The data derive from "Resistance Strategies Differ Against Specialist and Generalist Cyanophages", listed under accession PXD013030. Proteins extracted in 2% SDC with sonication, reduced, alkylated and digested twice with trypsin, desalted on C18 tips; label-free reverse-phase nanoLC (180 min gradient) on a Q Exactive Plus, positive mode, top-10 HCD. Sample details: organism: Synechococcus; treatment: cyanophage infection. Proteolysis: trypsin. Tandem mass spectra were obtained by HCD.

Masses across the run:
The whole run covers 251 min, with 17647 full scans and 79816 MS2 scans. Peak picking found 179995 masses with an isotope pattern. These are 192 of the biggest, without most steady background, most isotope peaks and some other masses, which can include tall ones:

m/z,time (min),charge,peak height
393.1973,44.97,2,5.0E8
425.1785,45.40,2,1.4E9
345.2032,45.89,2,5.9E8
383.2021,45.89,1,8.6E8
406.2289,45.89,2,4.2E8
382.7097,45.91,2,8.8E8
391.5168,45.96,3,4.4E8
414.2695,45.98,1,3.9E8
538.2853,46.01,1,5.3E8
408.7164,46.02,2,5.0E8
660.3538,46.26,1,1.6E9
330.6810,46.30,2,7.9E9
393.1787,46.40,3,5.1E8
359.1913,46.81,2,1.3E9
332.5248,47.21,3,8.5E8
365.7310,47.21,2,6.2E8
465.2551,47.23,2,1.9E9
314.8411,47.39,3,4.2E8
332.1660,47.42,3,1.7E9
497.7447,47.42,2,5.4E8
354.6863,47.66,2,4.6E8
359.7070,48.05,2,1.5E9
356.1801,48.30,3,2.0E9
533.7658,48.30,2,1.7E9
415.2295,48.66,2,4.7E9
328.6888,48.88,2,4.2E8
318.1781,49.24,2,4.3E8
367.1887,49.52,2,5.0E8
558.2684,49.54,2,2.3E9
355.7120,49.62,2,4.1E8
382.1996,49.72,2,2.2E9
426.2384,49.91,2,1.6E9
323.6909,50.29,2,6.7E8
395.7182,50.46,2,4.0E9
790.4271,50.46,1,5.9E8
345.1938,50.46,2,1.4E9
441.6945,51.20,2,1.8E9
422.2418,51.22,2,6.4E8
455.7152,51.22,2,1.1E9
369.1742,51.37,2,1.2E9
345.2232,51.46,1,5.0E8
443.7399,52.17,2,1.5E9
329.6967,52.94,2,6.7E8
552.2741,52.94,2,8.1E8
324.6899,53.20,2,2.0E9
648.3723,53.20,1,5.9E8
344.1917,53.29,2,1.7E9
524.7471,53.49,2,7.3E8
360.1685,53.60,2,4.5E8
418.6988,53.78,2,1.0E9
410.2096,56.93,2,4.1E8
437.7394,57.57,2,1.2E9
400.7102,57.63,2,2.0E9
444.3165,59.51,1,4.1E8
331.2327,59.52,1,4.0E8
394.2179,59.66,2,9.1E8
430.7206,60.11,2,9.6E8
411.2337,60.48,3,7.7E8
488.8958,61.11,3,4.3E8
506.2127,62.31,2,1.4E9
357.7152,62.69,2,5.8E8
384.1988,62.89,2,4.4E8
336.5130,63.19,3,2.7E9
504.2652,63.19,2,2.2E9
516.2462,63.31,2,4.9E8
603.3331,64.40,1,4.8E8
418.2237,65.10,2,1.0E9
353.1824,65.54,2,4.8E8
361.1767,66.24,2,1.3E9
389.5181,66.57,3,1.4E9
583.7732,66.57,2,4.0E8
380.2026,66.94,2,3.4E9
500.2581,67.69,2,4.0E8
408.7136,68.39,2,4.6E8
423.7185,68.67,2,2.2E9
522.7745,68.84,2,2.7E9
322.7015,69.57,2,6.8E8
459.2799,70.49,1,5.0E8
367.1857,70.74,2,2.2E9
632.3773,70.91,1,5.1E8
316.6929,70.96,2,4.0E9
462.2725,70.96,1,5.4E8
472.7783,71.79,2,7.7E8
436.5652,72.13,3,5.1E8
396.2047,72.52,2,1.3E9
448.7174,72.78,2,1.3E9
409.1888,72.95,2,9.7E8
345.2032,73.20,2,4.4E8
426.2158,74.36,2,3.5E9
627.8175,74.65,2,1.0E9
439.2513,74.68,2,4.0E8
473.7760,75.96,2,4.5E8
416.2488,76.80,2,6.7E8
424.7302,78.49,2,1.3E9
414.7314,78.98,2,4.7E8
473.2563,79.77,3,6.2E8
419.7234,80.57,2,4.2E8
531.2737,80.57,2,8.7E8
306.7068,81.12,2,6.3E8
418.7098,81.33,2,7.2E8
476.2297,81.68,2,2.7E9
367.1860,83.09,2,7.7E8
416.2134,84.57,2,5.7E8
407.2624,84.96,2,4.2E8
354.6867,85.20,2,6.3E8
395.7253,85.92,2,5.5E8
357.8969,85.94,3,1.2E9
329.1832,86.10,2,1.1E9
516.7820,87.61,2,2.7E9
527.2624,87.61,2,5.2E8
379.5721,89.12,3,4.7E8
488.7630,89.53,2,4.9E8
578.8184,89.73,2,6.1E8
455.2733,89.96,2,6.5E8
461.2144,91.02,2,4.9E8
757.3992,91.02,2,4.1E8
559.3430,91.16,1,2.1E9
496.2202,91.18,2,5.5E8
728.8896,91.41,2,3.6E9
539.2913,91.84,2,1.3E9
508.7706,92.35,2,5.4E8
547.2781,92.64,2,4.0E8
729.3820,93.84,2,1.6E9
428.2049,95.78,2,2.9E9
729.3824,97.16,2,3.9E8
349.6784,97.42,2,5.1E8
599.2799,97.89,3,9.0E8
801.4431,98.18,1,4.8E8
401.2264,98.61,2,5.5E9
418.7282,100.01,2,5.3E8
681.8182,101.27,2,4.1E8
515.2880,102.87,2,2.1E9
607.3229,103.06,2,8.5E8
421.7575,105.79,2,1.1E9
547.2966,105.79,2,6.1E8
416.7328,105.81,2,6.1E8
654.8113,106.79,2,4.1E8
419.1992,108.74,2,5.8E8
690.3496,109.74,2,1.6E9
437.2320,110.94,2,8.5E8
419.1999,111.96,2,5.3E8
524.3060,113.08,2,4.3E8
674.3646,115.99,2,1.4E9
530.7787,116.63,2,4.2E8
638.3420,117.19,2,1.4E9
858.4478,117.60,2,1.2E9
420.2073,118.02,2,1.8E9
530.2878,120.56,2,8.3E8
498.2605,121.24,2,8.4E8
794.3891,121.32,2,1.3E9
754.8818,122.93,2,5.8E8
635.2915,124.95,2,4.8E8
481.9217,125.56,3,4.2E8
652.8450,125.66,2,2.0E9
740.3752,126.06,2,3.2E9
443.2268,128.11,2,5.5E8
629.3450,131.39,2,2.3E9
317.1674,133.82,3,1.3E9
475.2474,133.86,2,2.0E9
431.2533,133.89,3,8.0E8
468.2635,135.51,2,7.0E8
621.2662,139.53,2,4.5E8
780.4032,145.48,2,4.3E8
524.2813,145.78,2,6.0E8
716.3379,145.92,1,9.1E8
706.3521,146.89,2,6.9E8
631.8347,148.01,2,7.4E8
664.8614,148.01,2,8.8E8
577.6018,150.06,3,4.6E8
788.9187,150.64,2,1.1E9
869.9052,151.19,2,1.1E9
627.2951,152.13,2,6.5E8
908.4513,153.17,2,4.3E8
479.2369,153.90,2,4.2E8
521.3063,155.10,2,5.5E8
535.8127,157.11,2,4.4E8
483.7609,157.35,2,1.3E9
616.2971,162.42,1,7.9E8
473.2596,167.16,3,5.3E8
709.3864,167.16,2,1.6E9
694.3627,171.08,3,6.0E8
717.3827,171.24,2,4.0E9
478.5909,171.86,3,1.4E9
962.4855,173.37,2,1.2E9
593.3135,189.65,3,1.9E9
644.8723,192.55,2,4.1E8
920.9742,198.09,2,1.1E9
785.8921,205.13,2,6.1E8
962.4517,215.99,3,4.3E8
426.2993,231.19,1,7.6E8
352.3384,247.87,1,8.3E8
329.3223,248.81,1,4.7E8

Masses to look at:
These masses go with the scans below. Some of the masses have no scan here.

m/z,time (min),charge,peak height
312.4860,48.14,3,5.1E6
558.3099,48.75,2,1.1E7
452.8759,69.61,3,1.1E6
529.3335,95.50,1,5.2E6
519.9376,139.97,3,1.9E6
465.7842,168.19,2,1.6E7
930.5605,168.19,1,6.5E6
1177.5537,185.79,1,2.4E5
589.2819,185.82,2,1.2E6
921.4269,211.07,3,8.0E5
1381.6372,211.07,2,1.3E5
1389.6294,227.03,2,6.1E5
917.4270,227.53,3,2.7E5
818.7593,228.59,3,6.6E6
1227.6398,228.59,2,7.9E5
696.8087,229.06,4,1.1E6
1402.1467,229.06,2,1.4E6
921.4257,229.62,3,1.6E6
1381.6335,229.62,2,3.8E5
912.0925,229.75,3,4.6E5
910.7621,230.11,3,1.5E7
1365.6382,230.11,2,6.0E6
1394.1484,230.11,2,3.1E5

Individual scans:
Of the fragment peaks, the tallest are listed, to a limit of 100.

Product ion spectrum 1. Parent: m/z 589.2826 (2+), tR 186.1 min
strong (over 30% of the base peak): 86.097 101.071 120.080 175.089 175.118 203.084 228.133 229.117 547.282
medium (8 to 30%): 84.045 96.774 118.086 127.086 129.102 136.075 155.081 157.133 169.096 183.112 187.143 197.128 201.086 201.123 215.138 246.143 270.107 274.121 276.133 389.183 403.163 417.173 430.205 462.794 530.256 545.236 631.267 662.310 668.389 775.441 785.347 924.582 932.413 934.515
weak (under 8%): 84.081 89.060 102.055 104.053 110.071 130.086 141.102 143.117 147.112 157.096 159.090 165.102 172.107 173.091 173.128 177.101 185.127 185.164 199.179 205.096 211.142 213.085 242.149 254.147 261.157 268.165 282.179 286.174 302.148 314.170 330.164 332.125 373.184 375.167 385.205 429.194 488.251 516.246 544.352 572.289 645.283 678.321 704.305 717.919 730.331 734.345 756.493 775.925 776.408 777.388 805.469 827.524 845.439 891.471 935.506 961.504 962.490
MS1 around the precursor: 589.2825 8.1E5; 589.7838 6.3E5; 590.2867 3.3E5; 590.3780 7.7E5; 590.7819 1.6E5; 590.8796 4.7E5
Top hit: AMAEIDPGFQV
ID confidence: 99%
Close rivals: none
Marked peaks: y1 = 118.086, y2 = 246.143, y5 = 547.282, y6 = 662.310, b2 = 203.084, b3 = 274.121, b4 = 403.163, b5 = 516.246, b6 = 631.267, b8 = 785.347, b9 = 932.413, y2-H2O = 228.133, y2-NH3 = 229.117, y5-NH3 = 530.256, y6-NH3 = 645.283, a2 = 175.089, a4 = 375.167, a5 = 488.251, internal-PG-CO = 127.086, internal-PG = 155.081, internal-AE-CO = 173.091, internal-GF-CO = 177.101, internal-AE = 201.086, internal-GF = 205.096, internal-DP = 213.085, internal-DPG = 270.107, internal-FQ = 276.133, internal-PGF = 302.148, internal-AEI = 314.170, internal-MAE = 332.125, internal-DPGF = 417.173, internal-AEID = 429.194, internal-PGFQ = 430.205, immonium E-H2O = 84.045, immonium L/I = 86.097, immonium Q = 101.071, immonium E = 102.055, immonium M = 104.053, immonium F = 120.080

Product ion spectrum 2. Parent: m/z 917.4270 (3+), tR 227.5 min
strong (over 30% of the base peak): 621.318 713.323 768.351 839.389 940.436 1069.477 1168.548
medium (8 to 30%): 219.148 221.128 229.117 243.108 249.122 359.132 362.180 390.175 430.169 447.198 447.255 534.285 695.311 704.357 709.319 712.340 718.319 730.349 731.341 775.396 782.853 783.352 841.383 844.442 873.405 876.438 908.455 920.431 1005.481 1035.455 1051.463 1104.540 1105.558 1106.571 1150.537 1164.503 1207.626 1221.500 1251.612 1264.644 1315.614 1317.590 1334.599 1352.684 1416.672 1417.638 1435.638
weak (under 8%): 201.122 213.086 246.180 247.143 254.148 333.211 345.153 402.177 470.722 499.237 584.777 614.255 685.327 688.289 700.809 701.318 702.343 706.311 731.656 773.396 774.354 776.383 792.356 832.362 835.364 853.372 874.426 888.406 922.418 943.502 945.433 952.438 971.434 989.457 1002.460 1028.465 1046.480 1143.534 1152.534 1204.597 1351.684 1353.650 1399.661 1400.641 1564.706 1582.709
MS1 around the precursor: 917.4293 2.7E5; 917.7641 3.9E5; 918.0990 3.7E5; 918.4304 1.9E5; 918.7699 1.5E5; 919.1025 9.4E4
Top hit: AGNFGPSVW(kyn)DEGLTFVETAM(ox)SSGGSVK
ID confidence: 90%
Close rivals: none
Marked peaks: y2 = 246.180, y3 = 333.211, y5 = 447.255, y6 = 534.285, y7 = 621.318, y8 = 768.351, y9 = 839.389, y10 = 940.436, y10 2+ = 470.722, y11 = 1069.477, y12 = 1168.548, y12 2+ = 584.777, y13 = 1315.614, y14 = 1416.672, y22 2+ = 1152.534, b3 = 243.108, b4 = 390.175, b5 = 447.198, b8 = 730.349, b10 = 1035.455, b13 = 1334.599, b14 = 1435.638, b15 = 1582.709, y8-CH4SO = 704.357, y9-CH4SO = 775.396, y10-CH4SO = 876.438, y10-H2O = 922.418, y11-CH4SO = 1005.481, y11-H2O = 1051.463, y12-H2O = 1150.537, y13-CH4SO = 1251.612, y22-H2O 2+ = 1143.534, b5-NH3 = 430.169, b7-NH3 = 614.255, b8-H2O = 712.340, b8-NH3 = 713.323, b14-H2O = 1417.638, b15-H2O = 1564.706, a4 = 362.180, internal-VE-CO = 201.122, internal-FV-CO = 219.148, internal-TF-CO = 221.128, internal-VE = 229.117, internal-FV = 247.143, internal-TF = 249.122

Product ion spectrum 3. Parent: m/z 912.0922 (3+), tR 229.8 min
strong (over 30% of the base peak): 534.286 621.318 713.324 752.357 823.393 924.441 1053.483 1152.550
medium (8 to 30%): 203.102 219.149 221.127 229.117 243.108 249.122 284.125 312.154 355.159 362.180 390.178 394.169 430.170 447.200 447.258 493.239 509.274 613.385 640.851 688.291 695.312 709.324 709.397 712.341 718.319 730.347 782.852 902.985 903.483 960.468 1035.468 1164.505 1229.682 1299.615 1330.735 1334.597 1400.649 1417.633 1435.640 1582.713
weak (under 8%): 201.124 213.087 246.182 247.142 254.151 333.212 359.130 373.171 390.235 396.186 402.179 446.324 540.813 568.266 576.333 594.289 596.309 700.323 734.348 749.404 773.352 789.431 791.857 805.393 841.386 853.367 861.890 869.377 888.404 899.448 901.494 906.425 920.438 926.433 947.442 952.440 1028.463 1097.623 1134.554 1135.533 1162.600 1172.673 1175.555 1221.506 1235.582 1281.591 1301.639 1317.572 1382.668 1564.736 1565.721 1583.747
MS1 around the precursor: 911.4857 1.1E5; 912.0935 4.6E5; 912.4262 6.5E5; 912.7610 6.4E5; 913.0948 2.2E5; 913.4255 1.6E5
Against scan 2, the neutral mass is about 16.00 Da lighter. Recurring here: that scan's b13, b14, b15, y2, y3, y5, y6 and y7. Shifted by that mass: scan 2's y8 to 752.357, y9 to 823.393, y10 to 924.441, y11 to 1053.483, y12 to 1152.550.
Top hit: AGNFGPSVW(kyn)DEGLTFVETAMSSGGSVK
ID confidence: 85%
Close rivals: none
Marked peaks: y2 = 246.182, y3 = 333.212, y4 = 390.235, y5 = 447.258, y6 = 534.286, y7 = 621.318, y8 = 752.357, y9 = 823.393, y10 = 924.441, y11 = 1053.483, y12 = 1152.550, y13 = 1299.615, y14 = 1400.649, b3 = 243.108, b4 = 390.178, b5 = 447.200, b8 = 730.347, b9 = 920.438, b10 = 1035.468, b11 = 1164.505, b12 = 1221.506, b13 = 1334.597, b14 = 1435.640, b15 = 1582.713, y8-H2O = 734.348, y9-H2O = 805.393, y12-H2O = 1134.554, y12-NH3 = 1135.533, y12-NH3 2+ = 568.266, y13-H2O = 1281.591, y14-H2O = 1382.668, b5-NH3 = 430.170, b8-H2O = 712.341, b8-NH3 = 713.324, b13-NH3 = 1317.572, b14-H2O = 1417.633, a4 = 362.180, prec-NH3 3+ = 906.425, internal-VE-CO = 201.124, internal-FV-CO = 219.149, internal-TF-CO = 221.127, internal-VE = 229.117, internal-FV = 247.142, internal-TF = 249.122

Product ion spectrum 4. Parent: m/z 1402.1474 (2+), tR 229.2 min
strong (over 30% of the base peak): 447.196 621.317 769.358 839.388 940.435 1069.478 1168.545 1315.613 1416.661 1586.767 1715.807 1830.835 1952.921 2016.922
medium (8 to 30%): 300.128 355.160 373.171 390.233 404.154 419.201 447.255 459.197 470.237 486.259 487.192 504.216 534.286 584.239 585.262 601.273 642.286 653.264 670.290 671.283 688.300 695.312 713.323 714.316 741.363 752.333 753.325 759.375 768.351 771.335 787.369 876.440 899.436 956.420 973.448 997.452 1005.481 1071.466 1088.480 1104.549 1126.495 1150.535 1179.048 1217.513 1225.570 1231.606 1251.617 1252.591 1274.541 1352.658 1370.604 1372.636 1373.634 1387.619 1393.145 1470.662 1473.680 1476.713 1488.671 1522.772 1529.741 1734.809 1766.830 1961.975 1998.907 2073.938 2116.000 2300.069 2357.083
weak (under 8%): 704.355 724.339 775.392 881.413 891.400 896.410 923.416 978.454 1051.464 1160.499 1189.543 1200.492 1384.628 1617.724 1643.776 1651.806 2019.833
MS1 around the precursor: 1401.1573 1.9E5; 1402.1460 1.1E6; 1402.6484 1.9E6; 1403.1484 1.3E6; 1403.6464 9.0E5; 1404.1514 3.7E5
Top hit: (cam)-AGNFGPSVWDEGLTFVETAM(ox)SSGGSVK
ID confidence: 25%
Close rivals: none
Marked peaks: y4 = 390.233, y5 = 447.255, y6 = 534.286, y7 = 621.317, y8 = 768.351, y9 = 839.388, y10 = 940.435, y11 = 1069.478, y12 = 1168.545, y13 = 1315.613, y14 = 1416.661, y15 = 1529.741, y16 = 1586.767, y17 = 1715.807, y18 = 1830.835, y19 = 2016.922, y22 = 2300.069, y22 2+ = 1150.535, y23 2+ = 1179.048, y24 2+ = 1252.591, b3 = 300.128, b4 = 447.196, b5 = 504.216, b6 = 601.273, b7 = 688.300, b8 = 787.369, b9 = 973.448, b10 = 1088.480, b11 = 1217.513, b12 = 1274.541, b13 = 1387.619, b14 = 1488.671, b16 = 1734.809, y8-CH4SO = 704.355, y9-CH4SO = 775.392, y10-CH4SO = 876.440, y10-NH3 = 923.416, y11-CH4SO = 1005.481, y11-H2O = 1051.464, y12-CH4SO = 1104.549, y13-CH4SO = 1251.617, y14-CH4SO = 1352.658, y16-CH4SO = 1522.772, y17-CH4SO = 1651.806, y18-CH4SO = 1766.830, y19-CH4SO = 1952.921, y19-H2O = 1998.907, b5-NH3 = 487.192, b6-NH3 = 584.239, b7-H2O = 670.290, b8-H2O = 769.358, b9-NH3 = 956.420, b11-NH3 = 1200.492, b13-NH3 = 1370.604, b14-H2O = 1470.662, b15-H2O = 1617.724, a4 = 419.201, a8 = 759.375, prec-H2O 2+ = 1393.145, internal-PSVW = 470.237, internal-PSVWD = 585.262

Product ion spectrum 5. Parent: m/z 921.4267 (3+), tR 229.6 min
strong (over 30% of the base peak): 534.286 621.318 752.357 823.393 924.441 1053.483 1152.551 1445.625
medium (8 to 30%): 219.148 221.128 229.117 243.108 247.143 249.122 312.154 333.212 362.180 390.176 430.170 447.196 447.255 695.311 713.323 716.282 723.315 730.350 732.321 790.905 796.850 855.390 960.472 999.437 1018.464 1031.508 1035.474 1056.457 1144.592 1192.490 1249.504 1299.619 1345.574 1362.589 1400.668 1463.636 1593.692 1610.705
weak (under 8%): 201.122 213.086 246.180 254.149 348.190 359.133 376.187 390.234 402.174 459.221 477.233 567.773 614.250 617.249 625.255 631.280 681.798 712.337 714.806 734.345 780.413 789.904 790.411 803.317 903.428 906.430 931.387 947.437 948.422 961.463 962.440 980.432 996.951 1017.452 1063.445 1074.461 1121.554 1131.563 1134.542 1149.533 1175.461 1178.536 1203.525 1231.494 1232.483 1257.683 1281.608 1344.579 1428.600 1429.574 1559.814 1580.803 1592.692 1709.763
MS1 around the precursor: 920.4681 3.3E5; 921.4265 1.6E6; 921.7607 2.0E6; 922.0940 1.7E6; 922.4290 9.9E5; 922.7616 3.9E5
Against scan 3, this peptide measures about 28.00 Da heavier. Recurring here: that scan's y7, y8, y9, y10, y11, y12, y13 and y14. Moved by the same mass: scan 3's b9 to 948.422, b11 to 1192.490, b12 to 1249.504, b13 to 1362.589, b14 to 1463.636.
Top hit: AGNFGPSVW(diox)DEGLTFVETAMSSGGSVK
ID confidence: 90%
Close rivals: none
Marked peaks: y2 = 246.180, y3 = 333.212, y4 = 390.234, y5 = 447.255, y6 = 534.286, y7 = 621.318, y8 = 752.357, y9 = 823.393, y10 = 924.441, y11 = 1053.483, y12 = 1152.551, y13 = 1299.619, y14 = 1400.668, b3 = 243.108, b4 = 390.176, b5 = 447.196, b7 = 631.280, b8 = 730.350, b9 = 948.422, b10 = 1063.445, b11 = 1192.490, b12 = 1249.504, b13 = 1362.589, b14 = 1463.636, b15 = 1610.705, b16 = 1709.763, y8-H2O = 734.345, y10-H2O = 906.430, y11-H2O = 1035.474, y12-H2O = 1134.542, y12-H2O 2+ = 567.773, y13-H2O = 1281.608, y22-H2O 2+ = 1149.533, y23-NH3 2+ = 1178.536, b5-NH3 = 430.170, b7-NH3 = 614.250, b8-H2O = 712.337, b8-NH3 = 713.323, b9-NH3 = 931.387, b11-NH3 = 1175.461, b12-H2O = 1231.494, b12-NH3 = 1232.483, b13-H2O = 1344.579, b13-NH3 = 1345.574, b14-H2O = 1445.625, b15-H2O = 1592.692, b15-NH3 = 1593.692, a4 = 362.180, internal-VE-CO = 201.122, internal-FV-CO = 219.148, internal-TF-CO = 221.128, internal-VE = 229.117, internal-FV = 247.143, internal-TF = 249.122, internal-TFV = 348.190, internal-FVE = 376.187, internal-TFVE = 477.233

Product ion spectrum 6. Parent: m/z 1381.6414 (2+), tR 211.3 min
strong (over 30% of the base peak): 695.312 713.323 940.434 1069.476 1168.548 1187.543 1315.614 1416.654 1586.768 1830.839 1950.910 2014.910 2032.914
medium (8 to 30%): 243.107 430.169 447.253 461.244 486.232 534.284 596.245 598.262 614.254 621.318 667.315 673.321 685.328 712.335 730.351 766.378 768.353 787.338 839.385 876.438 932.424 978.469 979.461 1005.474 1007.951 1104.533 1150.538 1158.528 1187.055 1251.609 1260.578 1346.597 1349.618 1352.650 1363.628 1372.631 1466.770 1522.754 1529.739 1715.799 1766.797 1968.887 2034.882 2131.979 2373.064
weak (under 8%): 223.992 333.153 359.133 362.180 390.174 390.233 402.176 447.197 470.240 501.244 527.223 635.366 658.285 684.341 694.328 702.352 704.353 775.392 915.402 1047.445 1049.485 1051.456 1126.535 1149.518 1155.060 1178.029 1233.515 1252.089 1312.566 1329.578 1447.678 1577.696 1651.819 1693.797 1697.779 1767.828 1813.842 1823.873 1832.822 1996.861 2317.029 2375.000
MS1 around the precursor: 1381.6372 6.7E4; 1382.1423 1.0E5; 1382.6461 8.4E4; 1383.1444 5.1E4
Compared with scan 2, this peptide measures about 12.01 Da heavier. The peaks in common include scan 2's y7, y8, y9, y10, y11, y12, y13 and y14. Moved by the same mass, divided by the ion's charge: that scan's b10 to 1047.445, b13 to 1346.597, y22 2+ to 1158.528.
Top hit: AGNFGPSVW(ox)DEGLTFVETAM(ox)SSGGSVK
ID confidence: 90%
Close rivals: none
Marked peaks: y4 = 390.233, y5 = 447.253, y6 = 534.284, y7 = 621.318, y8 = 768.353, y9 = 839.385, y10 = 940.434, y11 = 1069.476, y12 = 1168.548, y13 = 1315.614, y14 = 1416.654, y15 = 1529.739, y16 = 1586.768, y17 = 1715.799, y18 = 1830.839, y19 = 2032.914, y20 = 2131.979, y22 2+ = 1158.528, y23 2+ = 1187.055, y24 2+ = 1260.578, b3 = 243.107, b4 = 390.174, b5 = 447.197, b8 = 730.351, b9 = 932.424, b10 = 1047.445, b12 = 1233.515, b13 = 1346.597, b16 = 1693.797, y8-CH4SO = 704.353, y9-CH4SO = 775.392, y10-CH4SO = 876.438, y11-CH4SO = 1005.474, y11-H2O = 1051.456, y12-H2O = 1150.538, y13-CH4SO = 1251.609, y17-CH4SO = 1651.819, y17-H2O = 1697.779, y19-H2O = 2014.910, y19-H2O 2+ = 1007.951, y22-CH4SO 2+ = 1126.535, y22-H2O 2+ = 1149.518, y23-H2O 2+ = 1178.029, b5-NH3 = 430.169, b6-NH3 = 527.223, b7-NH3 = 614.254, b8-H2O = 712.335, b8-NH3 = 713.323, b9-NH3 = 915.402, b13-NH3 = 1329.578, b15-NH3 = 1577.696, a4 = 362.180, a8 = 702.352, prec-H2O 2+ = 1372.631, internal-PSVW(ox) = 486.232

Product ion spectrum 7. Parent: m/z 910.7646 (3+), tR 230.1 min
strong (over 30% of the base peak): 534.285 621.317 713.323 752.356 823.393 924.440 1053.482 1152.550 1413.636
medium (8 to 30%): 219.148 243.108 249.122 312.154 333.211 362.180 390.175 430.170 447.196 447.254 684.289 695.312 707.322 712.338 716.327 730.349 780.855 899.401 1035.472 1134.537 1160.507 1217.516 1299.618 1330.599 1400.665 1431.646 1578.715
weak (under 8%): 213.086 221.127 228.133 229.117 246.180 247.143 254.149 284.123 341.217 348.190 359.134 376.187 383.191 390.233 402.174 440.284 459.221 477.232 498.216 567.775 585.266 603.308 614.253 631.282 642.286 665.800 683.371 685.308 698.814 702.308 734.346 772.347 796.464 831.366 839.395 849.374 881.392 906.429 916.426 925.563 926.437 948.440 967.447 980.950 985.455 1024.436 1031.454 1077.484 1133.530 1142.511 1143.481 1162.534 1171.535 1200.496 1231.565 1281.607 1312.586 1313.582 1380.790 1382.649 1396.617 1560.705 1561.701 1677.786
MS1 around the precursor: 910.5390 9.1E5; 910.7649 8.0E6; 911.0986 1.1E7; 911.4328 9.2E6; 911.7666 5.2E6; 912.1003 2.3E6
Compared with scan 3, the neutral mass is about 3.98 Da lighter. Recurring here: scan 3's y7, y8, y9, y10, y11, y12, y13 and y14. Shifted by that mass: that scan's b12 to 1217.516, b13 to 1330.599, b14 to 1431.646, b15 to 1578.715.
Top hit: AGNFGPSVWDEGLTFVETAMSSGGSVK
ID confidence: 99%
Close rivals: none
Marked peaks: y2 = 246.180, y3 = 333.211, y4 = 390.233, y5 = 447.254, y6 = 534.285, y7 = 621.317, y8 = 752.356, y9 = 823.393, y10 = 924.440, y11 = 1053.482, y12 = 1152.550, y13 = 1299.618, y14 = 1400.665, b3 = 243.108, b4 = 390.175, b5 = 447.196, b7 = 631.282, b8 = 730.349, b9 = 916.426, b10 = 1031.454, b12 = 1217.516, b13 = 1330.599, b14 = 1431.646, b15 = 1578.715, b16 = 1677.786, y7-H2O = 603.308, y8-H2O = 734.346, y10-H2O = 906.429, y11-H2O = 1035.472, y12-H2O = 1134.537, y12-H2O 2+ = 567.775, y13-H2O = 1281.607, y14-H2O = 1382.649, y22-H2O 2+ = 1133.530, y23-NH3 2+ = 1162.534, b5-NH3 = 430.170, b7-NH3 = 614.253, b8-H2O = 712.338, b8-NH3 = 713.323, b9-NH3 = 899.401, b12-NH3 = 1200.496, b13-H2O = 1312.586, b13-NH3 = 1313.582, b14-H2O = 1413.636, b15-H2O = 1560.705, b15-NH3 = 1561.701, a4 = 362.180, internal-FV-CO = 219.148, internal-TF-CO = 221.127, internal-VE = 229.117, internal-FV = 247.143, internal-TF = 249.122, internal-TFV = 348.190, internal-FVE = 376.187, internal-TFVE = 477.232, internal-PSVWD = 585.266

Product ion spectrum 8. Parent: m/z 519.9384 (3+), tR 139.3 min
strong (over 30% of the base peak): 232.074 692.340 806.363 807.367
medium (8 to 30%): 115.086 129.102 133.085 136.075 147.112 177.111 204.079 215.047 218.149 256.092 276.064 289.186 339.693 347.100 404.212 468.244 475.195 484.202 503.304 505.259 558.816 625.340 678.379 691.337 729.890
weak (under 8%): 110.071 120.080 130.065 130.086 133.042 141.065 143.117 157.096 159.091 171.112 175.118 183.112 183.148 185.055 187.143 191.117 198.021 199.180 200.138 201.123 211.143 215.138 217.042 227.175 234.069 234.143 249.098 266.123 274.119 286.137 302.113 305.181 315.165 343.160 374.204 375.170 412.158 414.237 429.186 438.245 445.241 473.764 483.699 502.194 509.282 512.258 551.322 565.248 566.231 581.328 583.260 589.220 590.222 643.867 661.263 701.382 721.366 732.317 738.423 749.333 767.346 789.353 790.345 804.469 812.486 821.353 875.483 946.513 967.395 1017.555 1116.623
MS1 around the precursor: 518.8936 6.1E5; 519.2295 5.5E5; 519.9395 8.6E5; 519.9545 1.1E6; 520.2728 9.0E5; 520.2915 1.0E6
Top hit: QHYPGPSLPIYASK
ID confidence: 99%
Close rivals: none
Marked peaks: y1 = 147.112, y2 = 234.143, y3 = 305.181, y4 = 468.244, y5 = 581.328, y6 = 678.379, y6 2+ = 339.693, b2 = 266.123, b3 = 429.186, b5 = 583.260, b7 = 767.346, y1-H2O = 129.102, y1-NH3 = 130.086, b2-NH3 = 249.098, b3-NH3 = 412.158, b5-H2O = 565.248, b5-NH3 = 566.231, b7-H2O = 749.333, b7-H2O 2+ = 375.170, immonium H = 110.071, immonium Y = 136.075

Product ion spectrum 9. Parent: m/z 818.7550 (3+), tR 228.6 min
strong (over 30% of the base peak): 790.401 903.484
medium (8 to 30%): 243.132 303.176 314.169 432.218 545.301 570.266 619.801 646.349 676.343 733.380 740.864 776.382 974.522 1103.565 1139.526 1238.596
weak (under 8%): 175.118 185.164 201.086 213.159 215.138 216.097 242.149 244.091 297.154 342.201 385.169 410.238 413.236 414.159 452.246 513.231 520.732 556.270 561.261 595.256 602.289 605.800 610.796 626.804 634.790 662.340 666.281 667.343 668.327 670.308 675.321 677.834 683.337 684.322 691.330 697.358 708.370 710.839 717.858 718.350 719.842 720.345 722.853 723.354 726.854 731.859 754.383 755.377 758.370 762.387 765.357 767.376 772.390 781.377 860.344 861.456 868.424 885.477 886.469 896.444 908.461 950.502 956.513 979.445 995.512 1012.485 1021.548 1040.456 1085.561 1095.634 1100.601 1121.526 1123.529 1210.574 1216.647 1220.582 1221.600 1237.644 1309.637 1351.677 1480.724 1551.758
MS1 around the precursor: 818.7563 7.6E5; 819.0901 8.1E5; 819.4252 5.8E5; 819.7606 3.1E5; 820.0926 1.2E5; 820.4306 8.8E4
Top hit: DQSTVLHSGDVVLEAIGSTIEQR
ID confidence: 99%
Close rivals: none
Marked peaks: y1 = 175.118, y2 = 303.176, y3 = 432.218, y4 = 545.301, y5 = 646.349, y6 = 733.380, y7 = 790.401, y8 = 903.484, y8 2+ = 452.246, y9 = 974.522, y10 = 1103.565, y11 = 1216.647, b2 = 244.091, b7 = 781.377, b10 = 1040.456, b10 2+ = 520.732, b11 = 1139.526, b11 2+ = 570.266, b12 = 1238.596, b12 2+ = 619.801, b13 = 1351.677, b13 2+ = 676.343, b14 = 1480.724, b14 2+ = 740.864, b15 = 1551.758, b15 2+ = 776.382, y7-H2O = 772.390, y8-H2O = 885.477, y9-H2O = 956.513, y10-H2O = 1085.561, b4-H2O = 414.159, b5-H2O = 513.231, b11-H2O = 1121.526, b11-H2O 2+ = 561.261, b12-H2O = 1220.582, b12-H2O 2+ = 610.796, b13-H2O 2+ = 667.343, b14-H2O 2+ = 731.859, b15-H2O 2+ = 767.376, b18-NH3 2+ = 896.444, a2 = 216.097, internal-VL-CO = 185.164, internal-EA = 201.086, internal-VL = 213.159, internal-TI = 215.138, internal-AIG = 242.149, internal-LE = 243.132, internal-DVV = 314.169, internal-VLE = 342.201, internal-VLEA = 413.236

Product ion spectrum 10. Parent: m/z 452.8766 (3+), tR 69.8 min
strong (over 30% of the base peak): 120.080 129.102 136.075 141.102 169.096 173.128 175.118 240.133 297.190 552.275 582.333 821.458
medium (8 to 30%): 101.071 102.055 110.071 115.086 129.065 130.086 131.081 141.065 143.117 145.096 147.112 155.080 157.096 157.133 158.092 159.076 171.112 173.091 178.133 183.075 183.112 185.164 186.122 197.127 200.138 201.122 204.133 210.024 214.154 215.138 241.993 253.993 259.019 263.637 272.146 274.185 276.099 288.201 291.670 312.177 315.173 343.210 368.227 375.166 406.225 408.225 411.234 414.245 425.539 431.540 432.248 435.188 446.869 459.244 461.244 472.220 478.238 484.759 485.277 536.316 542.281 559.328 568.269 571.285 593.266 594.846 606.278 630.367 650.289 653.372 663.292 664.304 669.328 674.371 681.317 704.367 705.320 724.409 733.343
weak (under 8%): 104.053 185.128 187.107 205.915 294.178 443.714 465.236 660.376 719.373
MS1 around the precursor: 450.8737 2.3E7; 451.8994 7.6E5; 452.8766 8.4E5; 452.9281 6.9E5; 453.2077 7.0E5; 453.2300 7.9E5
Top hit: RGTYDGTM(ox)FHR
ID confidence: 90%
Close rivals: none
Marked peaks: y1 = 175.118, y2 = 312.177, y3 = 459.244, y4 = 606.278, b3 = 315.173, b3 2+ = 158.092, b4 = 478.238, b5 = 593.266, b6 = 650.289, y4-CH4SO = 542.281, prec-CH4SO 3+ = 431.540, prec-H2O 3+ = 446.869, immonium M = 104.053, immonium H = 110.071, immonium F = 120.080, immonium Y = 136.075

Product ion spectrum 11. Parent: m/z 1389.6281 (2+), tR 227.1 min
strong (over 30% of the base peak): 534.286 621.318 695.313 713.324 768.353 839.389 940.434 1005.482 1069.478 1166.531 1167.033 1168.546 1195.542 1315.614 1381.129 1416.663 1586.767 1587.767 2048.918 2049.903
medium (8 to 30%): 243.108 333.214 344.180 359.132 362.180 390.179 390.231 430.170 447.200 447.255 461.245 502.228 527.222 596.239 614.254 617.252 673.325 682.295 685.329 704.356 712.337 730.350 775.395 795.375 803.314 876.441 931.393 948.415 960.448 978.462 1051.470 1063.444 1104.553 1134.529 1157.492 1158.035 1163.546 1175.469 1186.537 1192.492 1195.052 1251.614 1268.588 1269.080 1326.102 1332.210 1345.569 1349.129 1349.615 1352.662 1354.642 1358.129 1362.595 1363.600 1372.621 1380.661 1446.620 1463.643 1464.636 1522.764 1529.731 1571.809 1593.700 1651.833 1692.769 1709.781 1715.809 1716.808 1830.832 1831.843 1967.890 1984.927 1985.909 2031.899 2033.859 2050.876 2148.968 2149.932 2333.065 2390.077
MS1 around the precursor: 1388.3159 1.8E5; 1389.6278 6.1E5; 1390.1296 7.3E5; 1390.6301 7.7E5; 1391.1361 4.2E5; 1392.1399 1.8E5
Relative to scan 6, this peptide measures about 15.97 Da heavier. Shared peaks include that scan's y11, y12, y13, y14, y15, y16, y17 and y18. Shifted by that mass, divided by the ion's charge: that scan's b9 to 948.415, b13 to 1362.595, b16 to 1709.781, y19 to 2048.918, y22 2+ to 1166.531.
Top hit: AGNFGPSVW(diox)DEGLTFVETAM(ox)SSGGSVK
ID confidence: 90%
Close rivals: none
Marked peaks: y3 = 333.214, y4 = 390.231, y5 = 447.255, y6 = 534.286, y7 = 621.318, y8 = 768.353, y9 = 839.389, y10 = 940.434, y11 = 1069.478, y12 = 1168.546, y13 = 1315.614, y14 = 1416.663, y15 = 1529.731, y16 = 1586.767, y17 = 1715.809, y18 = 1830.832, y19 = 2048.918, y22 2+ = 1166.531, y23 2+ = 1195.052, y24 2+ = 1268.588, b3 = 243.108, b4 = 390.179, b5 = 447.200, b8 = 730.350, b9 = 948.415, b10 = 1063.444, b11 = 1192.492, b13 = 1362.595, b14 = 1463.643, b16 = 1709.781, y8-CH4SO = 704.356, y9-CH4SO = 775.395, y10-CH4SO = 876.441, y11-CH4SO = 1005.482, y11-H2O = 1051.470, y12-CH4SO = 1104.553, y13-CH4SO = 1251.614, y14-CH4SO = 1352.662, y16-CH4SO = 1522.764, y19-NH3 = 2031.899, y22-CH4SO 2+ = 1134.529, y23-NH3 2+ = 1186.537, b5-NH3 = 430.170, b6-NH3 = 527.222, b7-NH3 = 614.254, b8-H2O = 712.337, b8-NH3 = 713.324, b9-NH3 = 931.393, b11-NH3 = 1175.469, b13-NH3 = 1345.569, b14-NH3 = 1446.620, a4 = 362.180, prec-NH3 2+ = 1381.129, internal-PSVW(diox) = 502.228, internal-PSVW(diox)D = 617.252, y22 2+ isotope = 1167.033, y24 2+ isotope = 1269.080, b13 isotope = 1363.600, b14 isotope = 1464.636, y16 isotope = 1587.767, y17 isotope = 1716.808, y18 isotope = 1831.843

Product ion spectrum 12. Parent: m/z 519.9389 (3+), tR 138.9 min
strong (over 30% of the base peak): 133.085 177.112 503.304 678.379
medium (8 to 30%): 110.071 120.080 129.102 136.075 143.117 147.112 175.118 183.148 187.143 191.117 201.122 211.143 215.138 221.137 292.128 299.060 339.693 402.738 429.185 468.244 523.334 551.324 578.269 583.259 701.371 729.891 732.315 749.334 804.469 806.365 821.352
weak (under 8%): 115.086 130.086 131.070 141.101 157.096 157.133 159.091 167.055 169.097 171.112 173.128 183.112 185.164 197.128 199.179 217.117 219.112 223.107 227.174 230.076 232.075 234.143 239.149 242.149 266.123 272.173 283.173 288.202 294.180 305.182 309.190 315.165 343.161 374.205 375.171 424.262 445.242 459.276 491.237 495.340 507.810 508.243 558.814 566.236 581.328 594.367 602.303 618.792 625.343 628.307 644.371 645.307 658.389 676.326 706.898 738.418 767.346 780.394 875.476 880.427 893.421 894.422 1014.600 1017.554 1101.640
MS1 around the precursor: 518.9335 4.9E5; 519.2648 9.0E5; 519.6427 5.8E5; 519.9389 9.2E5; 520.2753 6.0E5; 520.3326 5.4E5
The same precursor as scan 8 and at about the same time. The peaks in common include scan 8's b7, y1, y2, y3, y4, y5, y6 and y6 2+.
Top hit: QHYPGPSLPIYASK
ID confidence: 99%
Close rivals: none
Marked peaks: y1 = 147.112, y2 = 234.143, y3 = 305.182, y4 = 468.244, y5 = 581.328, y6 = 678.379, y6 2+ = 339.693, b2 = 266.123, b3 = 429.185, b5 = 583.259, b7 = 767.346, b8 = 880.427, y1-H2O = 129.102, y1-NH3 = 130.086, y2-NH3 = 217.117, b5-NH3 = 566.236, b7-H2O = 749.334, b7-H2O 2+ = 375.171, internal-PIY = 374.205, internal-PIYA = 445.242, immonium H = 110.071, immonium Y = 136.075

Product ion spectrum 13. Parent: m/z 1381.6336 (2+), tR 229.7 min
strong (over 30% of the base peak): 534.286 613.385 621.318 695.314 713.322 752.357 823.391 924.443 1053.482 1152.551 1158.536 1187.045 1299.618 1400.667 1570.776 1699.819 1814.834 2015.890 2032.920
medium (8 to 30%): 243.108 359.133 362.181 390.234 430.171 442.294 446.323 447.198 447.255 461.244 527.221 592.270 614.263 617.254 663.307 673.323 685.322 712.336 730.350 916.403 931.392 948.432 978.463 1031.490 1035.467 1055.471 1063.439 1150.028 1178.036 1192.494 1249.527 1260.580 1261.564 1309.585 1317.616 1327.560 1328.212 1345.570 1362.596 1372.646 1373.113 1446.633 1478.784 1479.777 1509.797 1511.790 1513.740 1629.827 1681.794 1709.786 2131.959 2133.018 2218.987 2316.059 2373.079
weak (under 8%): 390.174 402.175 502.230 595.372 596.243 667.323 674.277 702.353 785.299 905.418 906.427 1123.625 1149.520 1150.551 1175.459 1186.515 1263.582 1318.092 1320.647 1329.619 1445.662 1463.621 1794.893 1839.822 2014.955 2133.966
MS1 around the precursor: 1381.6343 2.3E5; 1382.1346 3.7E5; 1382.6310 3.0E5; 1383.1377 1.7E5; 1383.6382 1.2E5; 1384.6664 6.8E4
The same neutral mass as scan 5, in a different charge state and at about the same time. Shared peaks include scan 5's y7, y8, y9, y10, y11, y12, y13 and y14.
Top hit: AGNFGPSVW(diox)DEGLTFVETAMSSGGSVK
ID confidence: 90%
Close rivals: none
Marked peaks: y4 = 390.234, y5 = 447.255, y6 = 534.286, y7 = 621.318, y8 = 752.357, y9 = 823.391, y10 = 924.443, y11 = 1053.482, y12 = 1152.551, y13 = 1299.618, y14 = 1400.667, y15 = 1513.740, y16 = 1570.776, y17 = 1699.819, y18 = 1814.834, y19 = 2032.920, y20 = 2131.959, y21 = 2218.987, y22 = 2316.059, y22 2+ = 1158.536, y23 2+ = 1187.045, y24 2+ = 1260.580, y25 2+ = 1317.616, b3 = 243.108, b4 = 390.174, b5 = 447.198, b8 = 730.350, b9 = 948.432, b10 = 1063.439, b11 = 1192.494, b12 = 1249.527, b13 = 1362.596, b14 = 1463.621, b16 = 1709.786, y10-H2O = 906.427, y11-H2O = 1035.467, y17-H2O = 1681.794, y19-NH3 = 2015.890, y22-H2O 2+ = 1149.520, y22-NH3 2+ = 1150.028, y23-H2O 2+ = 1178.036, b5-NH3 = 430.171, b6-NH3 = 527.221, b7-NH3 = 614.263, b8-H2O = 712.336, b8-NH3 = 713.322, b9-NH3 = 931.392, b11-NH3 = 1175.459, b13-NH3 = 1345.570, b14-NH3 = 1446.633, a4 = 362.181, a8 = 702.353, prec-H2O 2+ = 1372.646, prec-NH3 2+ = 1373.113, internal-PSVW(diox) = 502.230, internal-PSVW(diox)D = 617.254

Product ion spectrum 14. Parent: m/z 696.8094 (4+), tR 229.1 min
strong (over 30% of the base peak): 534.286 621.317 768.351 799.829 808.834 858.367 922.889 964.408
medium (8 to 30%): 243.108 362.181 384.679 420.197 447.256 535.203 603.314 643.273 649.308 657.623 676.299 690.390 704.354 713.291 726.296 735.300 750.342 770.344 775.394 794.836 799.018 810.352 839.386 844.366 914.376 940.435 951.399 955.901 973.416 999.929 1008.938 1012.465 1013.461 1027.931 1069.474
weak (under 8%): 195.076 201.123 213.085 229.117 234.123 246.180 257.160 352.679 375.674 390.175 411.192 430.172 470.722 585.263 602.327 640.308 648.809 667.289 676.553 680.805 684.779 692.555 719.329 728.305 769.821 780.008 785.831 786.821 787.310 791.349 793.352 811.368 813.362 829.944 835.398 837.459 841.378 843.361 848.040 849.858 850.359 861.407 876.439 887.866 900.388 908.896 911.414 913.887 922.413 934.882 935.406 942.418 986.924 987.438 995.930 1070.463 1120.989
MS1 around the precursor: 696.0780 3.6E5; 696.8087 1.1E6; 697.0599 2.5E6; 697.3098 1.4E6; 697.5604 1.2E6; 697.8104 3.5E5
Against scan 6, the neutral mass is about 21.94 Da heavier. Shared peaks include scan 6's b4, y5, y6, y7, y8, y9, y10 and y11.
Top hit: AGNFGPSVWDEGLTFVETAM(ox)SSGGSVK and a calcium ion in place of two protons (+37.947 Da), position not fixed by the fragments
ID confidence: 90%
Close rivals: none
Marked peaks: y2 = 246.180, y5 = 447.256, y6 = 534.286, y7 = 621.317, y8 = 768.351, y8 2+ = 384.679, y9 = 839.386, y9 2+ = 420.197, y10 = 940.435, y10 2+ = 470.722, y11 = 1069.474, y19 2+ = 1027.931, y21 2+ = 1120.989, b3 = 243.108, b4 = 390.175, y8-CH4SO = 704.354, y8-H2O = 750.342, y8-CH4SO 2+ = 352.679, y8-H2O 2+ = 375.674, y9-CH4SO = 775.394, y9-H2O 2+ = 411.192, y10-CH4SO = 876.439, y13-H2O 2+ = 649.308, y19-CH4SO 2+ = 995.930, b5-NH3 = 430.172, a4 = 362.181, prec-CH4SO 4+ = 680.805, prec-NH3 4+ = 692.555

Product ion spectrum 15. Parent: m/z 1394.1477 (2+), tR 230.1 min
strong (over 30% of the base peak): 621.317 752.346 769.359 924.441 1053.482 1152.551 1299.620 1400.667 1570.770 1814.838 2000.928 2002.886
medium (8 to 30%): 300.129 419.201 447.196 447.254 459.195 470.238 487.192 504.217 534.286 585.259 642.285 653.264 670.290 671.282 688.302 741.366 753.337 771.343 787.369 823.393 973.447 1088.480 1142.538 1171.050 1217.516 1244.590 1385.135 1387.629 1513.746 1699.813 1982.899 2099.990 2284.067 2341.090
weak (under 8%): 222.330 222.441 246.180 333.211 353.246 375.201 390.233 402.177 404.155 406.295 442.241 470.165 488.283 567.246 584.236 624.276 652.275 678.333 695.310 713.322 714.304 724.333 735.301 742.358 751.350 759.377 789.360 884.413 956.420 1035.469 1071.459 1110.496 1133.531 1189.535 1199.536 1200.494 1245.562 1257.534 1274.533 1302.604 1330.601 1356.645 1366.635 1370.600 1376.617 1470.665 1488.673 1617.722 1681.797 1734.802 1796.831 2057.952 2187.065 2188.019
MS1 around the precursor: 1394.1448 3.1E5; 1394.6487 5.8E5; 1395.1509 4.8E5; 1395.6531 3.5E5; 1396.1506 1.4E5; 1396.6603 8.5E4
Top hit: unknown

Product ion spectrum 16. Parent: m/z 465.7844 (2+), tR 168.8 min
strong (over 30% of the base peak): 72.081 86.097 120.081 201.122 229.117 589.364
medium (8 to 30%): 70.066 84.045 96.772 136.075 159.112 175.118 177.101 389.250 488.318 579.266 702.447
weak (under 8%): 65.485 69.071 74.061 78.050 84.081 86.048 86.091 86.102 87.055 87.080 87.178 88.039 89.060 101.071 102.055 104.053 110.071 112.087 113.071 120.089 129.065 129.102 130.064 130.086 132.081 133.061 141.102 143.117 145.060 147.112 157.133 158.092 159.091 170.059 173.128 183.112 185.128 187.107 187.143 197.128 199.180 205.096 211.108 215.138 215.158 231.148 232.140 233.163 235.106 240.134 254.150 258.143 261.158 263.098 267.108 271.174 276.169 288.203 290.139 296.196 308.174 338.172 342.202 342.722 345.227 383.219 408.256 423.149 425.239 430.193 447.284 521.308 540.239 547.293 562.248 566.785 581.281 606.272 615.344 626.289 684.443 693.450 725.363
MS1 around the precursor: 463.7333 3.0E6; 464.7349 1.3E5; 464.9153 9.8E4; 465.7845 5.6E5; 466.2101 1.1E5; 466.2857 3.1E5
Top hit: DLLTVTLR
ID confidence: 99%
Close rivals: none
Marked peaks: y1 = 175.118, y2 = 288.203, y3 = 389.250, y4 = 488.318, y5 = 589.364, y6 = 702.447, b2 = 229.117, b3 = 342.202, y1-NH3 = 158.092, y2-NH3 = 271.174, y6-H2O = 684.443, y6-H2O 2+ = 342.722, b2-H2O = 211.108, b4-H2O = 425.239, a1 = 88.039, a2 = 201.122, internal-LT-CO = 187.143, internal-LT-H2O = 197.128, internal-LT = 215.138, immonium V = 72.081, immonium T = 74.061, immonium L/I = 86.097, immonium R-NH3 = 112.087

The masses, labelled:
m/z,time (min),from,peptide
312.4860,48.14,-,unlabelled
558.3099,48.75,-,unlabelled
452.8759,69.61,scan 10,RGTYDGTM(ox)FHR
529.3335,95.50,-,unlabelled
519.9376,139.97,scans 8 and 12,QHYPGPSLPIYASK
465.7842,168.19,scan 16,DLLTVTLR
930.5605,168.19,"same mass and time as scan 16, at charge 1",DLLTVTLR
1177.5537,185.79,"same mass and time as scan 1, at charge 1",AMAEIDPGFQV
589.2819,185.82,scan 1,AMAEIDPGFQV
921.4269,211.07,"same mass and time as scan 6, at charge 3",AGNFGPSVW(ox)DEGLTFVETAM(ox)SSGGSVK
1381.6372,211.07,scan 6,AGNFGPSVW(ox)DEGLTFVETAM(ox)SSGGSVK
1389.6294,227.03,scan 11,AGNFGPSVW(diox)DEGLTFVETAM(ox)SSGGSVK
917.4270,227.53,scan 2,AGNFGPSVW(kyn)DEGLTFVETAM(ox)SSGGSVK
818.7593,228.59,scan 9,DQSTVLHSGDVVLEAIGSTIEQR
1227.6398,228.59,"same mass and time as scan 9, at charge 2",DQSTVLHSGDVVLEAIGSTIEQR
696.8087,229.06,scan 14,AGNFGPSVWDEGLTFVETAM(ox)SSGGSVK with a calcium ion in place of two protons (+37.947 Da); the site is not settled
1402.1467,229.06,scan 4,(cam)-AGNFGPSVWDEGLTFVETAM(ox)SSGGSVK (only a guess)
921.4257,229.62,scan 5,AGNFGPSVW(diox)DEGLTFVETAMSSGGSVK
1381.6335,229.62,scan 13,AGNFGPSVW(diox)DEGLTFVETAMSSGGSVK
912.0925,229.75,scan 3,AGNFGPSVW(kyn)DEGLTFVETAMSSGGSVK
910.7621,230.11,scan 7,AGNFGPSVWDEGLTFVETAMSSGGSVK
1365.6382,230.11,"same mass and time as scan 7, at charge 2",AGNFGPSVWDEGLTFVETAMSSGGSVK
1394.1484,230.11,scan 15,unlabelled